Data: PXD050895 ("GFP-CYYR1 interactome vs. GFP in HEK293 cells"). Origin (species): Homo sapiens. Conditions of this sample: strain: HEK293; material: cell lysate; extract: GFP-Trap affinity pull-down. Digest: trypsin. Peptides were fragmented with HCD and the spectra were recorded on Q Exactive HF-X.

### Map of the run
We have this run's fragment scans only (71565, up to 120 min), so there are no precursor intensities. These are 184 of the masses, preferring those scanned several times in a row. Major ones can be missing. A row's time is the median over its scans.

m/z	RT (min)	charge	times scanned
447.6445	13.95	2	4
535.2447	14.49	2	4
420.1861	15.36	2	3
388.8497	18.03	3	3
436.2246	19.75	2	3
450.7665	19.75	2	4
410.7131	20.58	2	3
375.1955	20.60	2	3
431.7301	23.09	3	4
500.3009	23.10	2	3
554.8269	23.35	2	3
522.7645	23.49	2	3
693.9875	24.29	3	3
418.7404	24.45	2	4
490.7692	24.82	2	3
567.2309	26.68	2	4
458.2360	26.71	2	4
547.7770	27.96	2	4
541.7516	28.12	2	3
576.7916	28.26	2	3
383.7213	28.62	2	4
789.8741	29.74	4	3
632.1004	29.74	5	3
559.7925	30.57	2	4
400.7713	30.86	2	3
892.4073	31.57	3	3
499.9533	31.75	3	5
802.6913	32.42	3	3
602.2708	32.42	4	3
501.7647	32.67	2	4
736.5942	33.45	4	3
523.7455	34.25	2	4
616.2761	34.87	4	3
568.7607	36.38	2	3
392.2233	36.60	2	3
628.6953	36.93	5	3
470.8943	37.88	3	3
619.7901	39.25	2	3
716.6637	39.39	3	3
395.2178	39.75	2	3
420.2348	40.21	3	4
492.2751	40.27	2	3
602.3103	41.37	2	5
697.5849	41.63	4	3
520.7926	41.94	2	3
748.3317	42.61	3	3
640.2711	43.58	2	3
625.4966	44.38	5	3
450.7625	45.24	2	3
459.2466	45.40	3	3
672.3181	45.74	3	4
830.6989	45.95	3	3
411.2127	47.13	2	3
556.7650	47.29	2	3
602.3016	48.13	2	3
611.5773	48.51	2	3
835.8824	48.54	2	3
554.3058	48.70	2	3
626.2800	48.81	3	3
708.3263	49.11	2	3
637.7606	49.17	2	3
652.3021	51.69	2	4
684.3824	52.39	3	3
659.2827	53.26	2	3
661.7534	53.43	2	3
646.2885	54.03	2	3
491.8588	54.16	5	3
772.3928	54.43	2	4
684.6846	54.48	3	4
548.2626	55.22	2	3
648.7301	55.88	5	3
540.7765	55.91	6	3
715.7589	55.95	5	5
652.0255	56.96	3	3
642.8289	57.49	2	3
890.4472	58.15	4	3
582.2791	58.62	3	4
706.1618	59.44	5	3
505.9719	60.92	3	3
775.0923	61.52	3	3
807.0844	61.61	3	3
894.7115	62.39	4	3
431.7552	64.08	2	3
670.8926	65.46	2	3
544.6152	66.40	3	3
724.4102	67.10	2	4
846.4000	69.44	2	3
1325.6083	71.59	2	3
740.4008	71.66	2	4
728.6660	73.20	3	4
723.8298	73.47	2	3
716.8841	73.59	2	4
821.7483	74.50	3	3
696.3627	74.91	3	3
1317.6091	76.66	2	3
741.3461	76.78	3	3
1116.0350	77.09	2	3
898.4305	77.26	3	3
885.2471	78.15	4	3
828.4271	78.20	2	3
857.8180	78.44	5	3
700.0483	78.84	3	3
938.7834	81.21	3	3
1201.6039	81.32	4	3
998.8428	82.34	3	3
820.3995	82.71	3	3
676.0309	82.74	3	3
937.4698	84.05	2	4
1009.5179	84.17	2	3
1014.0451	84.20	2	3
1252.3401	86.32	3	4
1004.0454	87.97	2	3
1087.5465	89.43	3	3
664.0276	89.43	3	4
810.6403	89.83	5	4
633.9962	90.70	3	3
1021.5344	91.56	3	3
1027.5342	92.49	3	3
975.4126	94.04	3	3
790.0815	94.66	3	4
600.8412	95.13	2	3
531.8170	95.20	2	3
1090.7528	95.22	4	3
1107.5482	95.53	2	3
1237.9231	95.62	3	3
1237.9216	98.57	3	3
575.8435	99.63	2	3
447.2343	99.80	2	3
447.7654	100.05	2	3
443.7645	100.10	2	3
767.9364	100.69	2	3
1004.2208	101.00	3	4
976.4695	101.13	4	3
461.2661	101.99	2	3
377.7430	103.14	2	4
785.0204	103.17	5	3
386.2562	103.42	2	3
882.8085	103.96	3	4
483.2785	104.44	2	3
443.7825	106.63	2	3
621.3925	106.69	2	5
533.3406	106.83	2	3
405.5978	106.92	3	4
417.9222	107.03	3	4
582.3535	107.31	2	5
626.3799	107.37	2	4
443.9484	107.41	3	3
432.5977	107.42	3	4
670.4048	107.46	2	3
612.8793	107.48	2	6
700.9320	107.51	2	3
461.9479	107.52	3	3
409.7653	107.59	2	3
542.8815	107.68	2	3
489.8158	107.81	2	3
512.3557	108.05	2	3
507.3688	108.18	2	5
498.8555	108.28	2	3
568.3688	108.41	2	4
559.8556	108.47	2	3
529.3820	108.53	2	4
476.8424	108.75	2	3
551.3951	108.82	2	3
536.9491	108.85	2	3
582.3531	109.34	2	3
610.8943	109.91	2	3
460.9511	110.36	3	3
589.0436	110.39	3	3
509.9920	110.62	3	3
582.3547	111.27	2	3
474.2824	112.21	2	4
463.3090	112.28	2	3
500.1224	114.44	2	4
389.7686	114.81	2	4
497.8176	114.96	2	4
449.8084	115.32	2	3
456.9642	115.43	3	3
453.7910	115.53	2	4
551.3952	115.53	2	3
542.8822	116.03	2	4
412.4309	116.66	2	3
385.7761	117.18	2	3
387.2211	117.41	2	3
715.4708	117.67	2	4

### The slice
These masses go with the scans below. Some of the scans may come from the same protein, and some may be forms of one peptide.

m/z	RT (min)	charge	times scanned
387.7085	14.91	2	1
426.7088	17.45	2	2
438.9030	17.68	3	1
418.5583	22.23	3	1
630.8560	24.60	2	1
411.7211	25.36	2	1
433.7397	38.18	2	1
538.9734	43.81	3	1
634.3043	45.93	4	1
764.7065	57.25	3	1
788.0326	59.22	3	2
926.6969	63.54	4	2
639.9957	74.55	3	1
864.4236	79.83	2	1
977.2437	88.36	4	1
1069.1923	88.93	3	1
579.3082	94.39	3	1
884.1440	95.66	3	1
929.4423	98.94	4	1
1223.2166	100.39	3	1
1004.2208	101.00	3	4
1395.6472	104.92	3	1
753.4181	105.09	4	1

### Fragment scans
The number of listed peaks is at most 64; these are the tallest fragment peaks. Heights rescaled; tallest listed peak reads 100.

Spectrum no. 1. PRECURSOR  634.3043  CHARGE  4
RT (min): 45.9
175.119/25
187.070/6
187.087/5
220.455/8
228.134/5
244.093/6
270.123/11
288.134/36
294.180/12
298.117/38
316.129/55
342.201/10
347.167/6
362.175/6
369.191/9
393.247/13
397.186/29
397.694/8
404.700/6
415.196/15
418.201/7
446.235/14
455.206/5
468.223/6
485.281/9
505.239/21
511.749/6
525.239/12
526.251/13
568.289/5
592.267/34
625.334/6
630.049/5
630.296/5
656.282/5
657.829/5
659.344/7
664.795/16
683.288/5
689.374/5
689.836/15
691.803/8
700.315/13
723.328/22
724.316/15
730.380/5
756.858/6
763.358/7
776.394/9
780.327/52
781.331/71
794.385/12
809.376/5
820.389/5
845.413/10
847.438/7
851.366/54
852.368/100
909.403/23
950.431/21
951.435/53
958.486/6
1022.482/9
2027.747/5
Peak labels: 175.119 y1, 909.403 y8, 505.239 b10(2+), 664.795 b13(2+), 689.836 y13(2+), 700.315 b14(2+), 794.385 y7, 845.413 y8-CH4SO, 342.201 int. LLD, 1022.482 y9, 397.694 y7(2+), 691.803 b14-NH3(2+), 763.358 y14(2+), 659.344 y6-CH4SO, 244.093 int. GGE, 511.749 y9(2+), 404.700 b8(2+), 362.175 y6(2+), 756.858 b15(2+), 228.134 int. LGG, 820.389 y15(2+), 455.206 y8(2+), 730.380 y7-CH4SO, 630.296 p-NH3(4+) M+1, 656.282 b13-NH3(2+), 630.049 p-NH3(4+), 568.289 y10(2+)
Candidates:
- HGKELGGESNFGDALLDAGESM(+15.99)KR	90%

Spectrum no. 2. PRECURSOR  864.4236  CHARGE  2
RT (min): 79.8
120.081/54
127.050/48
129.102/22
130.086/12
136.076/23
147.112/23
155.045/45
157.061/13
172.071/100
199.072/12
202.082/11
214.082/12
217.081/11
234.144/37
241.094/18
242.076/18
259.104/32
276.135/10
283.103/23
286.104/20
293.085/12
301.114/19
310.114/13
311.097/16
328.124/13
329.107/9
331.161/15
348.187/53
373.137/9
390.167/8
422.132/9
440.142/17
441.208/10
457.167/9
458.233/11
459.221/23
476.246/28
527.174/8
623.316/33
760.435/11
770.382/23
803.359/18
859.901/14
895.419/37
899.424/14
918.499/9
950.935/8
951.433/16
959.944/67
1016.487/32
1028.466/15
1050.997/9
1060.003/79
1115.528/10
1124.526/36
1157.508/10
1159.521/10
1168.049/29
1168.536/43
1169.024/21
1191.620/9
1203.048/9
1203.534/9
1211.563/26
Peak labels: 120.081 immonium F, 147.112 y1, 136.076 immonium Y, 129.102 y1-H2O, 130.086 y1-NH3, 760.435 y6, 918.499 y8, 1191.620 y10
Candidates:
- FPYESWGTPFQQLK	90%
Likely co-fragmented peptide: GNSSESIEAIREYEEEFFQNSK (3+), giving 172.071 b2, 234.144 y2, 259.104 b3, 348.187 y3, 476.246 y4, 623.316 y5, 770.382 y6, 899.424 y7, 1028.466 y8, 1157.508 y9

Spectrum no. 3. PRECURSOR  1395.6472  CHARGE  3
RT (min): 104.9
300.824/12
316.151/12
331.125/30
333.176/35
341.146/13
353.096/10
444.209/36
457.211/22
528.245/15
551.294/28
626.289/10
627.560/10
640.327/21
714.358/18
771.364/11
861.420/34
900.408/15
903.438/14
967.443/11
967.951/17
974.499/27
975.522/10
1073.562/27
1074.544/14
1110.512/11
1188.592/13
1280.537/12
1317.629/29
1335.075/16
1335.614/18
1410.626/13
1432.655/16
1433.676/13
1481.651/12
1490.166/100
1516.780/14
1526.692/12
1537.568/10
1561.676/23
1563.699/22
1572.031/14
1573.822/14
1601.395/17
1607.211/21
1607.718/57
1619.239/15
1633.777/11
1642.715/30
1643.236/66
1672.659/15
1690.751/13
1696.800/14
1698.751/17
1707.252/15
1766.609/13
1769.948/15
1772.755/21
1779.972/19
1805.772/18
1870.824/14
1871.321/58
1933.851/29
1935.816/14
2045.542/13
Peak labels: 1490.166 y24(2+), 1871.321 y31(2+) M+1, 1607.718 y26(2+) M+1, 444.209 b4, 861.420 y6, 1642.715 y27(2+), 1933.851 y15, 1317.629 y10, 551.294 y4, 1073.562 y8, 974.499 y7, 1561.676 y12, 1563.699 y25(2+), 1607.211 y26(2+), 640.327 b6, 1772.755 y29(2+), 714.358 y5, 1805.772 y14, 1698.751 y28-NH3(2+), 967.951 y15(2+) M+1, 1432.655 y11, 1335.075 y21(2+), 528.245 int. PVMEA, 1707.252 y28(2+), 900.408 b8, 1870.824 y31(2+), 1188.592 y9, 1690.751 y13, 316.151 b3, 1481.651 y24-NH3(2+), 771.364 b7, 1633.777 y27-H2O(2+), 967.443 y15(2+)
Candidates:
- LSDQPVMEASFPNVSSFEWVKDEEDEDVLFYTFQR with an M+1 precursor	99%

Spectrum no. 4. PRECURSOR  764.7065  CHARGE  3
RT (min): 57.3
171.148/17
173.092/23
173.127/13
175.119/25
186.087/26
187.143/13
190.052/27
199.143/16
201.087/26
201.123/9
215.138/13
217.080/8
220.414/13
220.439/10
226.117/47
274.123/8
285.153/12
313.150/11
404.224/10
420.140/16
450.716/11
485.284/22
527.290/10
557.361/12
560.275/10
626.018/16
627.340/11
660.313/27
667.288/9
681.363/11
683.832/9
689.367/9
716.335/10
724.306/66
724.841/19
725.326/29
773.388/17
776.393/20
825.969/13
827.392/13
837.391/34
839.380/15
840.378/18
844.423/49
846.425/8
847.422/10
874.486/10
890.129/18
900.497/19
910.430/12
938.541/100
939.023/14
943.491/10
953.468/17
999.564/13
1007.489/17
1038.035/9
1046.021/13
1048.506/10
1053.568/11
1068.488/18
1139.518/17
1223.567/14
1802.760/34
Peak labels: 724.306 y6, 844.423 b8, 837.391 y7, 660.313 y6-CH4SO, 186.087 b2, 175.119 y1, 776.393 b15-NH3(2+), 724.841 y13(2+), 1007.489 y9, 773.388 y7-CH4SO, 1223.567 y11, 827.392 b8-NH3, 285.153 b3, 313.150 int. PQS, 681.363 b7, 716.335 y13-NH3(2+), 527.290 b5, 943.491 y9-CH4SO, 667.288 y5
Candidates:
- GQVKNPGYPQSEGLLGECM(+15.99)IR	99%

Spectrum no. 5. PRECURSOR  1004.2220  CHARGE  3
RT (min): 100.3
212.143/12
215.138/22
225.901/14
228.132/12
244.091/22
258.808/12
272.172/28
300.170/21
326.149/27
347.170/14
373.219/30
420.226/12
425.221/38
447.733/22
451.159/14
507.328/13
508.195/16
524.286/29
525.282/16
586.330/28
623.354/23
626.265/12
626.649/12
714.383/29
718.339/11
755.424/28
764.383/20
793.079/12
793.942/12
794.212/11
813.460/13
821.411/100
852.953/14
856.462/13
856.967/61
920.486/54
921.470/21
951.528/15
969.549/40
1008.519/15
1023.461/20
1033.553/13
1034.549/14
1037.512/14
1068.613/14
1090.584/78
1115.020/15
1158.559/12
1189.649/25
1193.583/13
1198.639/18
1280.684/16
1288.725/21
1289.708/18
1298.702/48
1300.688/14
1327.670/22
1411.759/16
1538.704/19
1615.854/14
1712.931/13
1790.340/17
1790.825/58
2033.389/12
Peak labels: 821.411 y7, 1090.584 y10, 856.967 y16(2+), 920.486 y8, 1298.702 b12, 969.549 b9, 425.221 int. PPMV, 373.219 y3, 524.286 int. PPMVV, 586.330 y11-H2O(2+), 755.424 b7, 272.172 y2, 326.149 int. PPM, 1189.649 y11, 623.354 int. PPMVVV, 215.138 int. TI, 1288.725 y12, 764.383 y6, 1280.684 b12-H2O, 951.528 b9-H2O, 1034.549 y9 M+1, 1068.613 b10, 1615.854 y15, 852.953 b16-H2O(2+), 1712.931 y16, 856.462 b8, 1033.553 y9, 420.226 b8-NH3(2+)
Candidates:
- KEVVEAVTIVETPPMVVVGIVGYVETPR	99%

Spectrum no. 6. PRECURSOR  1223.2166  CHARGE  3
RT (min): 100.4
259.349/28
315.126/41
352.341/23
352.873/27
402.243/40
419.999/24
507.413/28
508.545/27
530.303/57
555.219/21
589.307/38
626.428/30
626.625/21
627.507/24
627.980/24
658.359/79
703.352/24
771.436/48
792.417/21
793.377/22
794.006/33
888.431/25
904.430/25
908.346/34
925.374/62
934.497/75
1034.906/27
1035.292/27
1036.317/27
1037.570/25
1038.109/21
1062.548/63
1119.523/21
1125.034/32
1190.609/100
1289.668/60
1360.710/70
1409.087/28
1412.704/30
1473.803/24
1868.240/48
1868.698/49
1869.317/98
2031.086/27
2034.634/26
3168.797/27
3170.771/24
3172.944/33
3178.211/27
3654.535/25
Peak labels: 1190.609 y9, 658.359 y5, 934.497 y7, 1360.710 y11, 1062.548 y8, 925.374 b7, 1289.668 y10, 530.303 y4, 771.436 y6, 315.126 b3, 402.243 y3, 908.346 b7-NH3, 1473.803 y12
Candidates:
- AQDFYNWPDESFDEM(+15.99)DSTLAVQQYIQQNIR	90%

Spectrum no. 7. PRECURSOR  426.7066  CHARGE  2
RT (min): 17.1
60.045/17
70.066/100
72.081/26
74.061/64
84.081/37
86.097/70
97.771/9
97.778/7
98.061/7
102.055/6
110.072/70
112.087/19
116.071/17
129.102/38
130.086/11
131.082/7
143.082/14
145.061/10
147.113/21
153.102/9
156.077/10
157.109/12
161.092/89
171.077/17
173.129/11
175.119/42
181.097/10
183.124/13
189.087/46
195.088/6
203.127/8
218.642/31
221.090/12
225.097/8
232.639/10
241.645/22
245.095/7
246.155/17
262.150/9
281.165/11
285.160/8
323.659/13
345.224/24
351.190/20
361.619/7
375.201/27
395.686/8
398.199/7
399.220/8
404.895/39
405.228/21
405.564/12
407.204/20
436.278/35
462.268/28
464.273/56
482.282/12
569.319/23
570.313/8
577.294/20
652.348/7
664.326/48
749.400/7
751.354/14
Peak labels: 161.092 a2, 86.097 immonium L/I, 74.061 a1, 664.326 y6, 189.087 b2, 175.119 y1, 462.268 y4, 577.294 y5, 112.087 immonium R-NH3, 171.077 b2-H2O, 60.045 immonium S, 751.354 y7, 323.659 y6-H2O(2+), 157.109 y1-H2O, 262.150 y2
Candidates:
- TSSDSISR	99%
Likely co-fragmented peptide: RHGIPM(+15.99)SHVAR (3+), giving 246.155 y2, 345.224 y3, 351.190 b3, 464.273 b4, 482.282 y4, 569.319 y5

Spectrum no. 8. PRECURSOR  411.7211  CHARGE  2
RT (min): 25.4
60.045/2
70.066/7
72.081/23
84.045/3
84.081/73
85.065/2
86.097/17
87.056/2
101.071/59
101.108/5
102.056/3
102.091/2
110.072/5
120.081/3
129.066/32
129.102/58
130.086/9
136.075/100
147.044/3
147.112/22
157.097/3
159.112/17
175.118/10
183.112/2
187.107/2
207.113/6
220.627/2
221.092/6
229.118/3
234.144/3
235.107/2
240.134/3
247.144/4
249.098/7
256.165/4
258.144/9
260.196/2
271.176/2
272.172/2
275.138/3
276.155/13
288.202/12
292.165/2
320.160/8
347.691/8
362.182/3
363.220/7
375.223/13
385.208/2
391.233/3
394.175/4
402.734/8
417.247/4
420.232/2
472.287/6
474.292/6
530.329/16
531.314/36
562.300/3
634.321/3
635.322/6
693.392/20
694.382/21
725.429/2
Peak labels: 136.075 immonium Y, 84.081 immonium K-NH3, 101.071 a2, 129.102 y1-H2O, 531.314 y5, 129.066 b2, 72.081 immonium V, 147.112 y1, 694.382 y6, 375.223 y3, 276.155 y2, 130.086 y1-NH3, 258.144 y2-H2O, 347.691 y6(2+), 320.160 int. YGV, 474.292 y4, 221.092 int. YG, 207.113 int. AY-CO, 101.108 immonium K, 256.165 int. GVV, 102.056 immonium E, 84.045 immonium E-H2O, 229.118 int. VE, 157.097 int. GV, 385.208 int. GVVE, 235.107 int. AY
Candidates:
- GAYGVVEK	99%

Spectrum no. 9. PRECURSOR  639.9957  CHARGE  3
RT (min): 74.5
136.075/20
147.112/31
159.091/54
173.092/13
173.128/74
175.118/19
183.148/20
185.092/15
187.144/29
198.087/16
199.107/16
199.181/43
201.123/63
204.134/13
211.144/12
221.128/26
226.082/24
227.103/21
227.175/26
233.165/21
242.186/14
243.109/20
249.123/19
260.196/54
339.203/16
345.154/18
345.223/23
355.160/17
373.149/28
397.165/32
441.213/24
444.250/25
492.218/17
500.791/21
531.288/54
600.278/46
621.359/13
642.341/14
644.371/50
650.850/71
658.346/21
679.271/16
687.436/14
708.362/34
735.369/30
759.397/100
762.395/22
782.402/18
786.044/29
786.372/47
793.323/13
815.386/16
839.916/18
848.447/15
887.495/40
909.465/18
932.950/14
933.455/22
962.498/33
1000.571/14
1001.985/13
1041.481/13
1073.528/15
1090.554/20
Peak labels: 650.850 y11(2+), 260.196 y2, 600.278 b5-H2O, 708.362 y12(2+), 962.498 y8, 147.112 y1, 735.369 y6, 373.149 b3-NH3, 226.082 b2-NH3, 1090.554 y9, 243.109 b2, 339.203 int. PLQ, 848.447 y7, 1073.528 y9-NH3, 242.186 y2-H2O, 642.341 y11-NH3(2+)
Candidates:
- QNFIDPLQNLCEKDLK	99%
Likely co-fragmented peptide: ISPEQHWDFTAEDLKDLGEIGR (4+), giving 175.118 y1, 201.123 b2, 345.223 y3, 531.288 y5, 644.371 y6, 759.397 y7, 887.495 y8, 1000.571 y9

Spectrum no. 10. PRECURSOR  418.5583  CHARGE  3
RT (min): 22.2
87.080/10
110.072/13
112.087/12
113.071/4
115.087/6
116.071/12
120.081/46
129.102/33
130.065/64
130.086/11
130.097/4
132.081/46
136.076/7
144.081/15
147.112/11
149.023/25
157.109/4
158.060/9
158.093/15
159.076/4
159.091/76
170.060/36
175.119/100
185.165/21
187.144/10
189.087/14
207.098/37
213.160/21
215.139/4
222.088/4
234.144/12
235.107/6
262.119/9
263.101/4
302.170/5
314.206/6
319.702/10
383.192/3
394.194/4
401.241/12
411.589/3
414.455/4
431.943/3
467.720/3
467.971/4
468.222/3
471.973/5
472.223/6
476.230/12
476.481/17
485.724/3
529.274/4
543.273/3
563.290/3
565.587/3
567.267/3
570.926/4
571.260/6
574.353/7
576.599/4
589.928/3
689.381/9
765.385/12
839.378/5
Peak labels: 120.081 immonium F, 129.102 y1-H2O, 765.385 y6, 112.087 immonium R-NH3, 234.144 y2, 130.086 y1-NH3, 147.112 y1, 136.076 immonium Y, 113.071 b3-H2O(2+), 563.290 y10(2+), 383.192 y6(2+)
Candidates:
- KGGFVPYRDSK	90%

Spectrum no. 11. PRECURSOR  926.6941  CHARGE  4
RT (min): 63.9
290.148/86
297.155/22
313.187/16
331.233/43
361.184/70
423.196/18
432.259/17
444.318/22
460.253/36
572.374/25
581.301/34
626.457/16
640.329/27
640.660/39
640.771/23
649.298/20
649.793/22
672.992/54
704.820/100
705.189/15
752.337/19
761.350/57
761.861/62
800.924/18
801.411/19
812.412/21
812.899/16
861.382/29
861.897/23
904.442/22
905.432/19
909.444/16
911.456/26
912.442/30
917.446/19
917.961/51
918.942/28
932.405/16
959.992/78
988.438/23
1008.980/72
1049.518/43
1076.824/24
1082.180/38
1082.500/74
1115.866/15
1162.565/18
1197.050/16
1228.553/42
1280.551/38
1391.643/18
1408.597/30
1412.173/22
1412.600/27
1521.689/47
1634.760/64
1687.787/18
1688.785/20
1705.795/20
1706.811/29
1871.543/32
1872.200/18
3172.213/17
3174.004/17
Peak labels: none made
Candidates: unidentified

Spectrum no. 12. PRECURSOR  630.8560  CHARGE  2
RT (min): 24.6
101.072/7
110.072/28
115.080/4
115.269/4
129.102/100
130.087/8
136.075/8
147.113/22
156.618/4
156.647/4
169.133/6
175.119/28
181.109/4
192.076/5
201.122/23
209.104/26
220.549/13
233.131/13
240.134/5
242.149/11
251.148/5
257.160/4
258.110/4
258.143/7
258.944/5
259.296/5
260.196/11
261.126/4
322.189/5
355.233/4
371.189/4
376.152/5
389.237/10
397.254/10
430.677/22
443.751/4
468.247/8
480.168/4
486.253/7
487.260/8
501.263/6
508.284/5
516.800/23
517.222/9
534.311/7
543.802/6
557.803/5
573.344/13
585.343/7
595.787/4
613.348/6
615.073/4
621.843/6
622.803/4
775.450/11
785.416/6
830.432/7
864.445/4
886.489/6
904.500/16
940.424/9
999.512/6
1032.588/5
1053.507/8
Peak labels: 129.102 y1-H2O, 110.072 immonium H, 516.800 y8(2+), 201.122 a2, 147.113 y1, 904.500 y7, 573.344 y9(2+), 260.196 y2, 775.450 y6, 397.254 y3, 468.247 b4-H2O, 130.087 y1-NH3, 534.311 y4, 101.072 immonium Q, 486.253 b4, 501.263 b8(2+), 621.843 p-H2O(2+), 886.489 y7-H2O, 1032.588 y8, 508.284 y8-NH3(2+), 557.803 b9(2+), 864.445 b7, 443.751 y7-H2O(2+), 371.189 int. EIQ
Candidates:
- DLKEIQHHLK	99%

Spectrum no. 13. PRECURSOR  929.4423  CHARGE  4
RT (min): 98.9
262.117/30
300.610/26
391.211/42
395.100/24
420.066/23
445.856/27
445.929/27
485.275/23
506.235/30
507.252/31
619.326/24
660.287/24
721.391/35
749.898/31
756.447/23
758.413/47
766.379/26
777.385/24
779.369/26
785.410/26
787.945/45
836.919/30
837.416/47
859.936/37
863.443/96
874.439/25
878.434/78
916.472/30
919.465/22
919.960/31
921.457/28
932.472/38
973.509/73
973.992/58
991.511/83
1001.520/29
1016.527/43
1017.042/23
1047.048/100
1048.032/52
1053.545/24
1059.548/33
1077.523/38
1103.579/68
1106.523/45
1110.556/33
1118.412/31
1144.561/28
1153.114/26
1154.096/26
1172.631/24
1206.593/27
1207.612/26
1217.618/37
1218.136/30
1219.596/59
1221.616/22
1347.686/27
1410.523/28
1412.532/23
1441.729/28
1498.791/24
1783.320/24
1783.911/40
Peak labels: 1047.048 y17(2+), 863.443 y7, 991.511 y8, 973.509 y16(2+), 1103.579 y18(2+), 1219.596 y10, 1106.523 y9, 391.211 y3, 1217.618 y20(2+), 859.936 y14(2+), 1118.412 b10, 916.472 y15(2+), 506.235 y4, 1410.523 b12, 1347.686 y11, 1153.114 y19(2+), 766.379 y6, 619.326 y5, 660.287 b6
Candidates:
- SKDEEADNDNYEVLFNLEELKLDQPFIDCIR	99%

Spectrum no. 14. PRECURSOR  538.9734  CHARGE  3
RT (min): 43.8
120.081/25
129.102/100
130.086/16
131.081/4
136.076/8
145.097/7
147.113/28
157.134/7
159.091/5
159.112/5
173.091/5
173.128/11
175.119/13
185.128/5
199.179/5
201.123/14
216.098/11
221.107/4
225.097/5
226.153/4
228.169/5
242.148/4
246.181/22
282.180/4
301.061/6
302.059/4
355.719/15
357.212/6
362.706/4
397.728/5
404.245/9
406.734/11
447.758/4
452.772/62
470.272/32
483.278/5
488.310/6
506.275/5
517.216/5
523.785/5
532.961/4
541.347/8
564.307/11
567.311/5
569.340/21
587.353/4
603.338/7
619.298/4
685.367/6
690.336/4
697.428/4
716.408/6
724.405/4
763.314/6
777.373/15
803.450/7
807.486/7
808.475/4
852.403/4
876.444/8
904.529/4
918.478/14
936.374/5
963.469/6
Peak labels: 129.102 y1-H2O, 470.272 b4, 147.113 y1, 246.181 y2, 569.340 b5, 130.086 y1-NH3, 918.478 y8, 564.307 b10(2+), 406.734 b7(2+), 541.347 a5, 803.450 y7, 603.338 y5, 488.310 y4, 357.212 y3-H2O, 685.367 b12(2+), 397.728 b7-H2O(2+), 523.785 y9(2+), 228.169 y2-H2O
Candidates:
- RLAEVKDSLDIEVK	99%
Likely co-fragmented peptide: LAGLHDAILR (2+), giving 175.119 y1, 185.128 b2, 242.148 b3, 587.353 y5, 724.405 y6, 904.529 b9

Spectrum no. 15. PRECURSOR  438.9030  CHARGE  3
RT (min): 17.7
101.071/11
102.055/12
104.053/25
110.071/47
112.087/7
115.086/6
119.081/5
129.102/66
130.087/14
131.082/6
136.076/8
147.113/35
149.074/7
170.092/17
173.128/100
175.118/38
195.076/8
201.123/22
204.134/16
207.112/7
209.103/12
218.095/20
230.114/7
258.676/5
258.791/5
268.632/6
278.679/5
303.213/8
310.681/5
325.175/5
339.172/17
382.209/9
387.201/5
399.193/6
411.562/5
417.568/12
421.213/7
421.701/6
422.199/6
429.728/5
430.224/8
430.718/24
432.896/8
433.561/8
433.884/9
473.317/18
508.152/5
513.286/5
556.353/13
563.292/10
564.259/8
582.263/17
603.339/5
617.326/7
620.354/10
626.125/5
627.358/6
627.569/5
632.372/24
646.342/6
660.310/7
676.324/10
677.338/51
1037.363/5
Peak labels: 677.338 b7-H2O, 110.071 immonium H, 175.118 y1, 104.053 immonium M, 473.317 y4, 339.172 b7-H2O(2+), 582.263 b6, 556.353 y5-CH4SO, 209.103 b2, 417.568 p-CH4SO(3+), 101.071 immonium Q, 620.354 y5, 432.896 p-H2O(3+), 303.213 y2, 112.087 immonium R-NH3, 310.681 y5(2+), 278.679 y5-CH4SO(2+)
Candidates:
- HAQSGTIM(+15.99)AVKR	99%

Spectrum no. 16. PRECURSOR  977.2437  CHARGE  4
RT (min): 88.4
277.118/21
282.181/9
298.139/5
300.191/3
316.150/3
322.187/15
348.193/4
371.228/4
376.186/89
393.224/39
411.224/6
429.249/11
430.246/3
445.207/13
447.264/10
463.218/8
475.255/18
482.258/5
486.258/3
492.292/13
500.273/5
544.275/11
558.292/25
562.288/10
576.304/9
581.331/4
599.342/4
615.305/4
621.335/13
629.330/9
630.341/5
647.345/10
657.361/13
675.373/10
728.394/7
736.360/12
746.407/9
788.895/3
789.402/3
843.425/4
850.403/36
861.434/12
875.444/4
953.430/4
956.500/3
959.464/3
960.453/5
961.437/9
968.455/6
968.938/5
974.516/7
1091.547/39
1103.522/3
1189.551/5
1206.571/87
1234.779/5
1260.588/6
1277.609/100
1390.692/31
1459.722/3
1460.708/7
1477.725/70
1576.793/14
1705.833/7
Peak labels: none made
Candidates: none found
Several fragments fit a peptide of similar m/z: VFEVSLADLQNDEVAFR (2+), giving 322.187 y2, 376.186 b3, 393.224 y3, 475.255 b4, 492.292 y4, 562.288 b5, 621.335 y5, 675.373 b6, 736.360 y6, 746.407 b7, 850.403 y7, 861.434 b8, 974.516 b9, 1091.547 y9, 1206.571 y10, 1277.609 y11, 1390.692 y12, 1477.725 y13, 1576.793 y14, 1705.833 y15

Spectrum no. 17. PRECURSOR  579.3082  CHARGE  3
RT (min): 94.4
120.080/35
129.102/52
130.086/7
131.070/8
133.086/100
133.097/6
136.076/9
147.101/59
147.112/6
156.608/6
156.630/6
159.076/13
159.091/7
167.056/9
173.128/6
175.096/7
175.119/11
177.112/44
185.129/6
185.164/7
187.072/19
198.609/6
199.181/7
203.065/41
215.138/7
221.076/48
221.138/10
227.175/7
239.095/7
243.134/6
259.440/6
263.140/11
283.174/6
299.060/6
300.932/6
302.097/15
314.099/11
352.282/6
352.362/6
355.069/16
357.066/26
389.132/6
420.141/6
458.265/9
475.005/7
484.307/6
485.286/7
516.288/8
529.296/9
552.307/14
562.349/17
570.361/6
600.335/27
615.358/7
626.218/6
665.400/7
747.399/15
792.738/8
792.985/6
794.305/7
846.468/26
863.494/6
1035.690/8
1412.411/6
Peak labels: 221.076 y2, 203.065 y2-H2O, 120.080 immonium F, 600.335 b6, 846.468 b8, 302.097 int. GED, 747.399 b7, 552.307 b10(2+), 529.296 b5, 458.265 b4, 665.400 b12(2+), 389.132 y4-H2O
Candidates:
- KTDIAAFVKEILGEDS	99%

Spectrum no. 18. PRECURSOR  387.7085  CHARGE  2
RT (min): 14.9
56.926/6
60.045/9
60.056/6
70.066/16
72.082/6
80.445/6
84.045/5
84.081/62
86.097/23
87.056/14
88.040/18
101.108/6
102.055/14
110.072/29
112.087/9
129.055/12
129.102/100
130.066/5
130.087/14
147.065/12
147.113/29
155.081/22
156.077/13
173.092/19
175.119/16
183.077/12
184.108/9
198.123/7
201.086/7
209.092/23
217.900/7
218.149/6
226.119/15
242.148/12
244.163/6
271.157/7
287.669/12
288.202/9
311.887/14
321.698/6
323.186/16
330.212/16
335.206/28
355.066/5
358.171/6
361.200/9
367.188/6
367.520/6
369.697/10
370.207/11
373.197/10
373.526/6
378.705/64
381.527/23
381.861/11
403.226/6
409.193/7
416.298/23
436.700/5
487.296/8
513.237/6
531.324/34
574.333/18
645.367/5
Peak labels: 129.102 y1-H2O, 378.705 p-H2O(2+), 84.081 immonium K-NH3, 147.113 y1, 173.092 a2, 574.333 y5, 323.186 y6(2+), 70.066 immonium P, 102.055 a1, 130.087 y1-NH3, 183.077 b2-H2O, 287.669 y5(2+), 112.087 immonium R-NH3, 60.045 immonium S, 487.296 y4, 201.086 b2, 101.108 immonium K, 513.237 b5-H2O, 244.163 y2, 645.367 y6, 84.045 immonium E-H2O
Candidates:
- EASSRPK	99%

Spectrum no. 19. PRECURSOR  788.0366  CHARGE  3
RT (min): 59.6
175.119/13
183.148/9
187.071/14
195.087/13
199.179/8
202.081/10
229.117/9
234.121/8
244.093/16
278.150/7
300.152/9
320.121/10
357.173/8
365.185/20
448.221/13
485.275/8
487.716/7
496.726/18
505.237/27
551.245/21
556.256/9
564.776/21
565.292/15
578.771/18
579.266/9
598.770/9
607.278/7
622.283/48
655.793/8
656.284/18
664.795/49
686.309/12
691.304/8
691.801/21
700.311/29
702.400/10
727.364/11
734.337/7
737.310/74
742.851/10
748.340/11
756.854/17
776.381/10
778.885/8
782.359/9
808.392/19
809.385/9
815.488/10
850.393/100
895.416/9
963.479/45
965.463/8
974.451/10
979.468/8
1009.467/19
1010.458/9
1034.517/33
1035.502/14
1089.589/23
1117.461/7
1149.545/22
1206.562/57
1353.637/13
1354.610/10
Relative to scan 1, this peptide measures about 172.10 Da lighter. Shared peaks include that scan's b10(2+), b13(2+), b14(2+) and b15(2+). Moved by the same mass, divided by the ion's charge: scan 1's y7 to 622.283 (y6 here), y8 to 737.310 (y7 here), y9 to 850.393 (y8 here), y15(2+) to 734.337 (y14(2+) here).
Peak labels: 850.393 y8, 737.310 y7, 1206.562 y12, 664.795 b13(2+), 622.283 y6, 963.479 y9, 1034.517 y10, 700.311 b14(2+), 505.237 b10(2+), 1149.545 y11, 691.801 b14-NH3(2+), 551.245 y5, 365.185 y3, 1009.467 b10, 808.392 b8, 496.726 b10-NH3(2+), 578.771 b11(2+), 656.284 b13-NH3(2+), 756.854 b15(2+), 244.093 int. GGE, 187.071 int. GE, 1353.637 y13, 448.221 b9(2+), 195.087 b2, 748.340 b15-NH3(2+), 202.081 int. SN, 320.121 int. FGD, 782.359 p-NH3(3+), 895.416 b9, 300.152 int. ELG, 229.117 int. LD, 598.770 b12-NH3(2+), 691.304 b14-H2O(2+), 655.793 b13-H2O(2+), 357.173 int. ELGG, 607.278 b12(2+), 278.150 y2, 734.337 y14(2+)
Candidates:
- HGKELGGESNFGDALLDAGESMK	99%

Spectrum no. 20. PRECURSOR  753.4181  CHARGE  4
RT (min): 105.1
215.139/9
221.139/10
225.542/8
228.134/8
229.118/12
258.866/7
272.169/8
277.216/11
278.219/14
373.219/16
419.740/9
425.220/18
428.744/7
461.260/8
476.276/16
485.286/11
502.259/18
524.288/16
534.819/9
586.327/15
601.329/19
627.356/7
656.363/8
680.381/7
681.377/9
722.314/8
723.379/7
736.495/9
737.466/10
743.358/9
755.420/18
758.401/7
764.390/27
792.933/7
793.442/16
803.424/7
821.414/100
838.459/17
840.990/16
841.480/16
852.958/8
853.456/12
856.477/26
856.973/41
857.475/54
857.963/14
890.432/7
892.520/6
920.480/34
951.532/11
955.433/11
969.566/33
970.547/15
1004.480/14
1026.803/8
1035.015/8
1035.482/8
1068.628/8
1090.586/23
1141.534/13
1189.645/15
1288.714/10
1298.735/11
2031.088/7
The same neutral mass as scan 5, in a different charge state, but 5 min later. Recurring here: scan 5's y3, y6, y7, y8, y10, y11, y12 and y16(2+).
Peak labels: 821.414 y7, 857.475 y16(2+) M+1, 856.973 y16(2+), 920.480 y8, 969.566 b9, 764.390 y6, 856.477 b8, 1090.586 y10, 601.329 y5, 502.259 y4, 425.220 int. PPMV, 755.420 b7, 838.459 b8-H2O, 476.276 b9-H2O(2+), 524.288 int. PPMVV, 373.219 y3, 1189.645 y11, 586.327 y11-H2O(2+), 229.118 int. EV, 853.456 b16-NH3(2+), 485.286 b9(2+), 1298.735 b12, 951.532 b9-H2O, 1288.714 y12, 419.740 b8-H2O(2+), 215.139 int. TI, 534.819 b10(2+), 656.363 b6, 852.958 b16-H2O(2+), 272.169 y2, 1068.628 b10, 428.744 b8(2+), 803.424 b15-H2O(2+)
Candidates:
- KEVVEAVTIVETPPMVVVGIVGYVETPR	99%

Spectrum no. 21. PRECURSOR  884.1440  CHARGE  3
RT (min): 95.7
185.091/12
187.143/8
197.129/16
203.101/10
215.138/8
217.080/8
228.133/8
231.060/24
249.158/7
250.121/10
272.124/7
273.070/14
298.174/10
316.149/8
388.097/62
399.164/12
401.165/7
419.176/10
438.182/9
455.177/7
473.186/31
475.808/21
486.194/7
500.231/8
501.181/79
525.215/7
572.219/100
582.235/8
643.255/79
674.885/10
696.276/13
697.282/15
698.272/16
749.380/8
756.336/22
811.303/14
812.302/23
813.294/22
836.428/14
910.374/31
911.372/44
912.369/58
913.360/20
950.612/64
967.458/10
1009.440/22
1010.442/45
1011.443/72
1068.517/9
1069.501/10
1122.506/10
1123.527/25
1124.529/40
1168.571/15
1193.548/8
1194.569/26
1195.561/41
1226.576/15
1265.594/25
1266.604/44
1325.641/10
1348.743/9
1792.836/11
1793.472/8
Peak labels: 950.612 y8, 475.808 y8(2+), 185.091 b2-H2O, 674.885 y11(2+), 203.101 b2, 419.176 b4, 500.231 b5-H2O, 401.165 b4-H2O, 272.124 b3-H2O
Candidates:
- TTSEVWLIDGLSPWDPPVLIQKR	60%
Likely co-fragmented peptide: LTTPTYGDLNHLVSATMSGVTTCLR (3+), giving 215.138 b2, 836.428 y8, 967.458 y9, 1068.517 y10, 1226.576 y12, 1325.641 y13

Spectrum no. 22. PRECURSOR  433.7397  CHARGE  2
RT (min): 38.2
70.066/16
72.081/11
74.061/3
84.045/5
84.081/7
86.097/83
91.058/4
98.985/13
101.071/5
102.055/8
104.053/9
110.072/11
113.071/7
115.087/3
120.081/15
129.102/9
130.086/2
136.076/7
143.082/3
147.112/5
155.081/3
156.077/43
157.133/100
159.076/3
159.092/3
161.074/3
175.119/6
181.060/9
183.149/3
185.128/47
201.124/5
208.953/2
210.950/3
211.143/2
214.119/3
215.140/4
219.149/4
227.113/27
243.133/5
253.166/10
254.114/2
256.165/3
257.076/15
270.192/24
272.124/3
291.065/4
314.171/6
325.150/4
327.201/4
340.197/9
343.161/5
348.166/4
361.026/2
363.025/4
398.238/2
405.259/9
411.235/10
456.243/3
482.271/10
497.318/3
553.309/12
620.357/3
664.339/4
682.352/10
Peak labels: 157.133 a2, 86.097 immonium L/I, 185.128 b2, 156.077 y1, 227.113 y2, 553.309 y6, 110.072 immonium H, 682.352 y7, 411.235 y4, 482.271 y5, 340.197 y3, 102.055 immonium E, 314.171 b3, 84.045 immonium E-H2O, 243.133 int. LE, 343.161 int. EAAA, 664.339 y7-H2O, 215.140 int. LE-CO, 327.201 int. AAAL, 456.243 b5, 214.119 int. AAA, 272.124 int. EAA, 256.165 int. AAL, 143.082 int. AA, 115.087 int. AA-CO, 254.114 int. EAA-H2O
Candidates:
- ALEAAALAH	99%

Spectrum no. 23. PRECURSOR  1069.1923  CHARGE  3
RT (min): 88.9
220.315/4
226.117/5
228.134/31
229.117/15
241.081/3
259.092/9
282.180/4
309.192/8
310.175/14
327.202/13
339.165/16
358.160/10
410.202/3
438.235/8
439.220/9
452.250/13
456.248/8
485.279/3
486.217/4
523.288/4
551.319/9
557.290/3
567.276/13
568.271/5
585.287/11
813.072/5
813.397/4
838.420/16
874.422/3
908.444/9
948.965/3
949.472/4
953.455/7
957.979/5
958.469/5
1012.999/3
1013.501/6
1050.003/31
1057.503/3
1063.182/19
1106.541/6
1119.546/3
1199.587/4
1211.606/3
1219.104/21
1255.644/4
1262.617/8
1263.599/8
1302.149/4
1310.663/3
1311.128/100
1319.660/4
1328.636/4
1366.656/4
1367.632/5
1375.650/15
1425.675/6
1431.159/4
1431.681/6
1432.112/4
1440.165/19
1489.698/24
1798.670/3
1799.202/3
Peak labels: 1311.128 y23(2+), 228.134 b2, 1050.003 y18(2+), 1489.698 y26(2+), 1219.104 y21(2+), 1440.165 y25(2+), 1063.182 p-H2O(3+), 838.420 y7, 229.117 int. VE, 1375.650 y24(2+), 310.175 b3-NH3, 327.202 b3, 567.276 b5-H2O, 585.287 b5, 358.160 int. VEE, 259.092 int. EE, 908.444 y15(2+), 439.220 b4-NH3, 309.192 b3-H2O, 1262.617 y22(2+), 456.248 b4, 438.235 b4-H2O, 953.455 y8, 1425.675 y12, 1431.681 y25-NH3(2+), 1106.541 y19(2+), 568.271 b5-NH3, 226.117 int. PQ, 1366.656 y24-H2O(2+), 1302.149 y23-H2O(2+), 1431.159 y25-H2O(2+), 1328.636 y11, 523.288 int. PSPQL, 282.180 int. LPA, 1199.587 y10, 241.081 int. EE-H2O, 557.290 a5, 410.202 int. PSPQ
Candidates:
- QVVEEPSPQLPADRFSPEFVDFTAQCLR	99%

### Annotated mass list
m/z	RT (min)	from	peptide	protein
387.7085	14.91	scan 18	EASSRPK	SH3GL1 (or a close relative)
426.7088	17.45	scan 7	TSSDSISR	COMMD9
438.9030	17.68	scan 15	HAQSGTIM(+15.99)AVKR	MAP2K3
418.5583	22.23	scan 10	KGGFVPYRDSK	KIF4A
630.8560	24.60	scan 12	DLKEIQHHLK	SH3GL1
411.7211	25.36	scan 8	GAYGVVEK	MAP2K3 (or a close relative)
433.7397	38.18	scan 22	ALEAAALAH	MAPKAPK2
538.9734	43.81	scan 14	RLAEVKDSLDIEVK	SH3GL1
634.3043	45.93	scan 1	HGKELGGESNFGDALLDAGESM(+15.99)KR	SH3GL1
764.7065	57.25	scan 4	GQVKNPGYPQSEGLLGECM(+15.99)IR	SH3GL1
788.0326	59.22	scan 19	HGKELGGESNFGDALLDAGESMK	SH3GL1
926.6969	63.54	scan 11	unknown	-
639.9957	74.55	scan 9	QNFIDPLQNLCEKDLK	SH3GL1
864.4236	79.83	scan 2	FPYESWGTPFQQLK	MAP2K3
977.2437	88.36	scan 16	unknown	-
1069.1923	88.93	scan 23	QVVEEPSPQLPADRFSPEFVDFTAQCLR	MAP2K3
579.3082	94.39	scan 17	KTDIAAFVKEILGEDS	MAP2K3
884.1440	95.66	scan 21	TTSEVWLIDGLSPWDPPVLIQKR (uncertain)	PREPL, if the peptide is right
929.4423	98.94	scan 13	SKDEEADNDNYEVLFNLEELKLDQPFIDCIR	PREPL
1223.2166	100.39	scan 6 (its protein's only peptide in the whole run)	AQDFYNWPDESFDEM(+15.99)DSTLAVQQYIQQNIR	MOB4 (rests on one peptide)
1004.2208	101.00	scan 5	KEVVEAVTIVETPPMVVVGIVGYVETPR	RPL3
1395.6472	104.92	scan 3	LSDQPVMEASFPNVSSFEWVKDEEDEDVLFYTFQR with an M+1 precursor	PREPL
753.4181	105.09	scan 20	KEVVEAVTIVETPPMVVVGIVGYVETPR	RPL3

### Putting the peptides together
- Scans 1, 4, 9, 12, 14, 18 and 19: 7 peptides of Endophilin-A2 (SH3GL1, Q99961). These scans cover residues 79-159 and 246-252 of its 368 residues. 1 of the peptides could also come from a close relative.
- Scans 2, 8, 15, 17 and 23: 5 peptides of Dual specificity mitogen-activated protein kinase kinase 3 (MAP2K3, P46734). These scans cover residues 73-80, 83-94, 266-307 and 332-347 of its 347 residues. 1 of the peptides could also come from a close relative.
- Scans 3 and 13: 2 peptides of Prolyl endopeptidase-like (PREPL, Q4J6C6). These scans cover residues 132-162 and 189-223 of its 727 residues. Scan 21 may belong here too.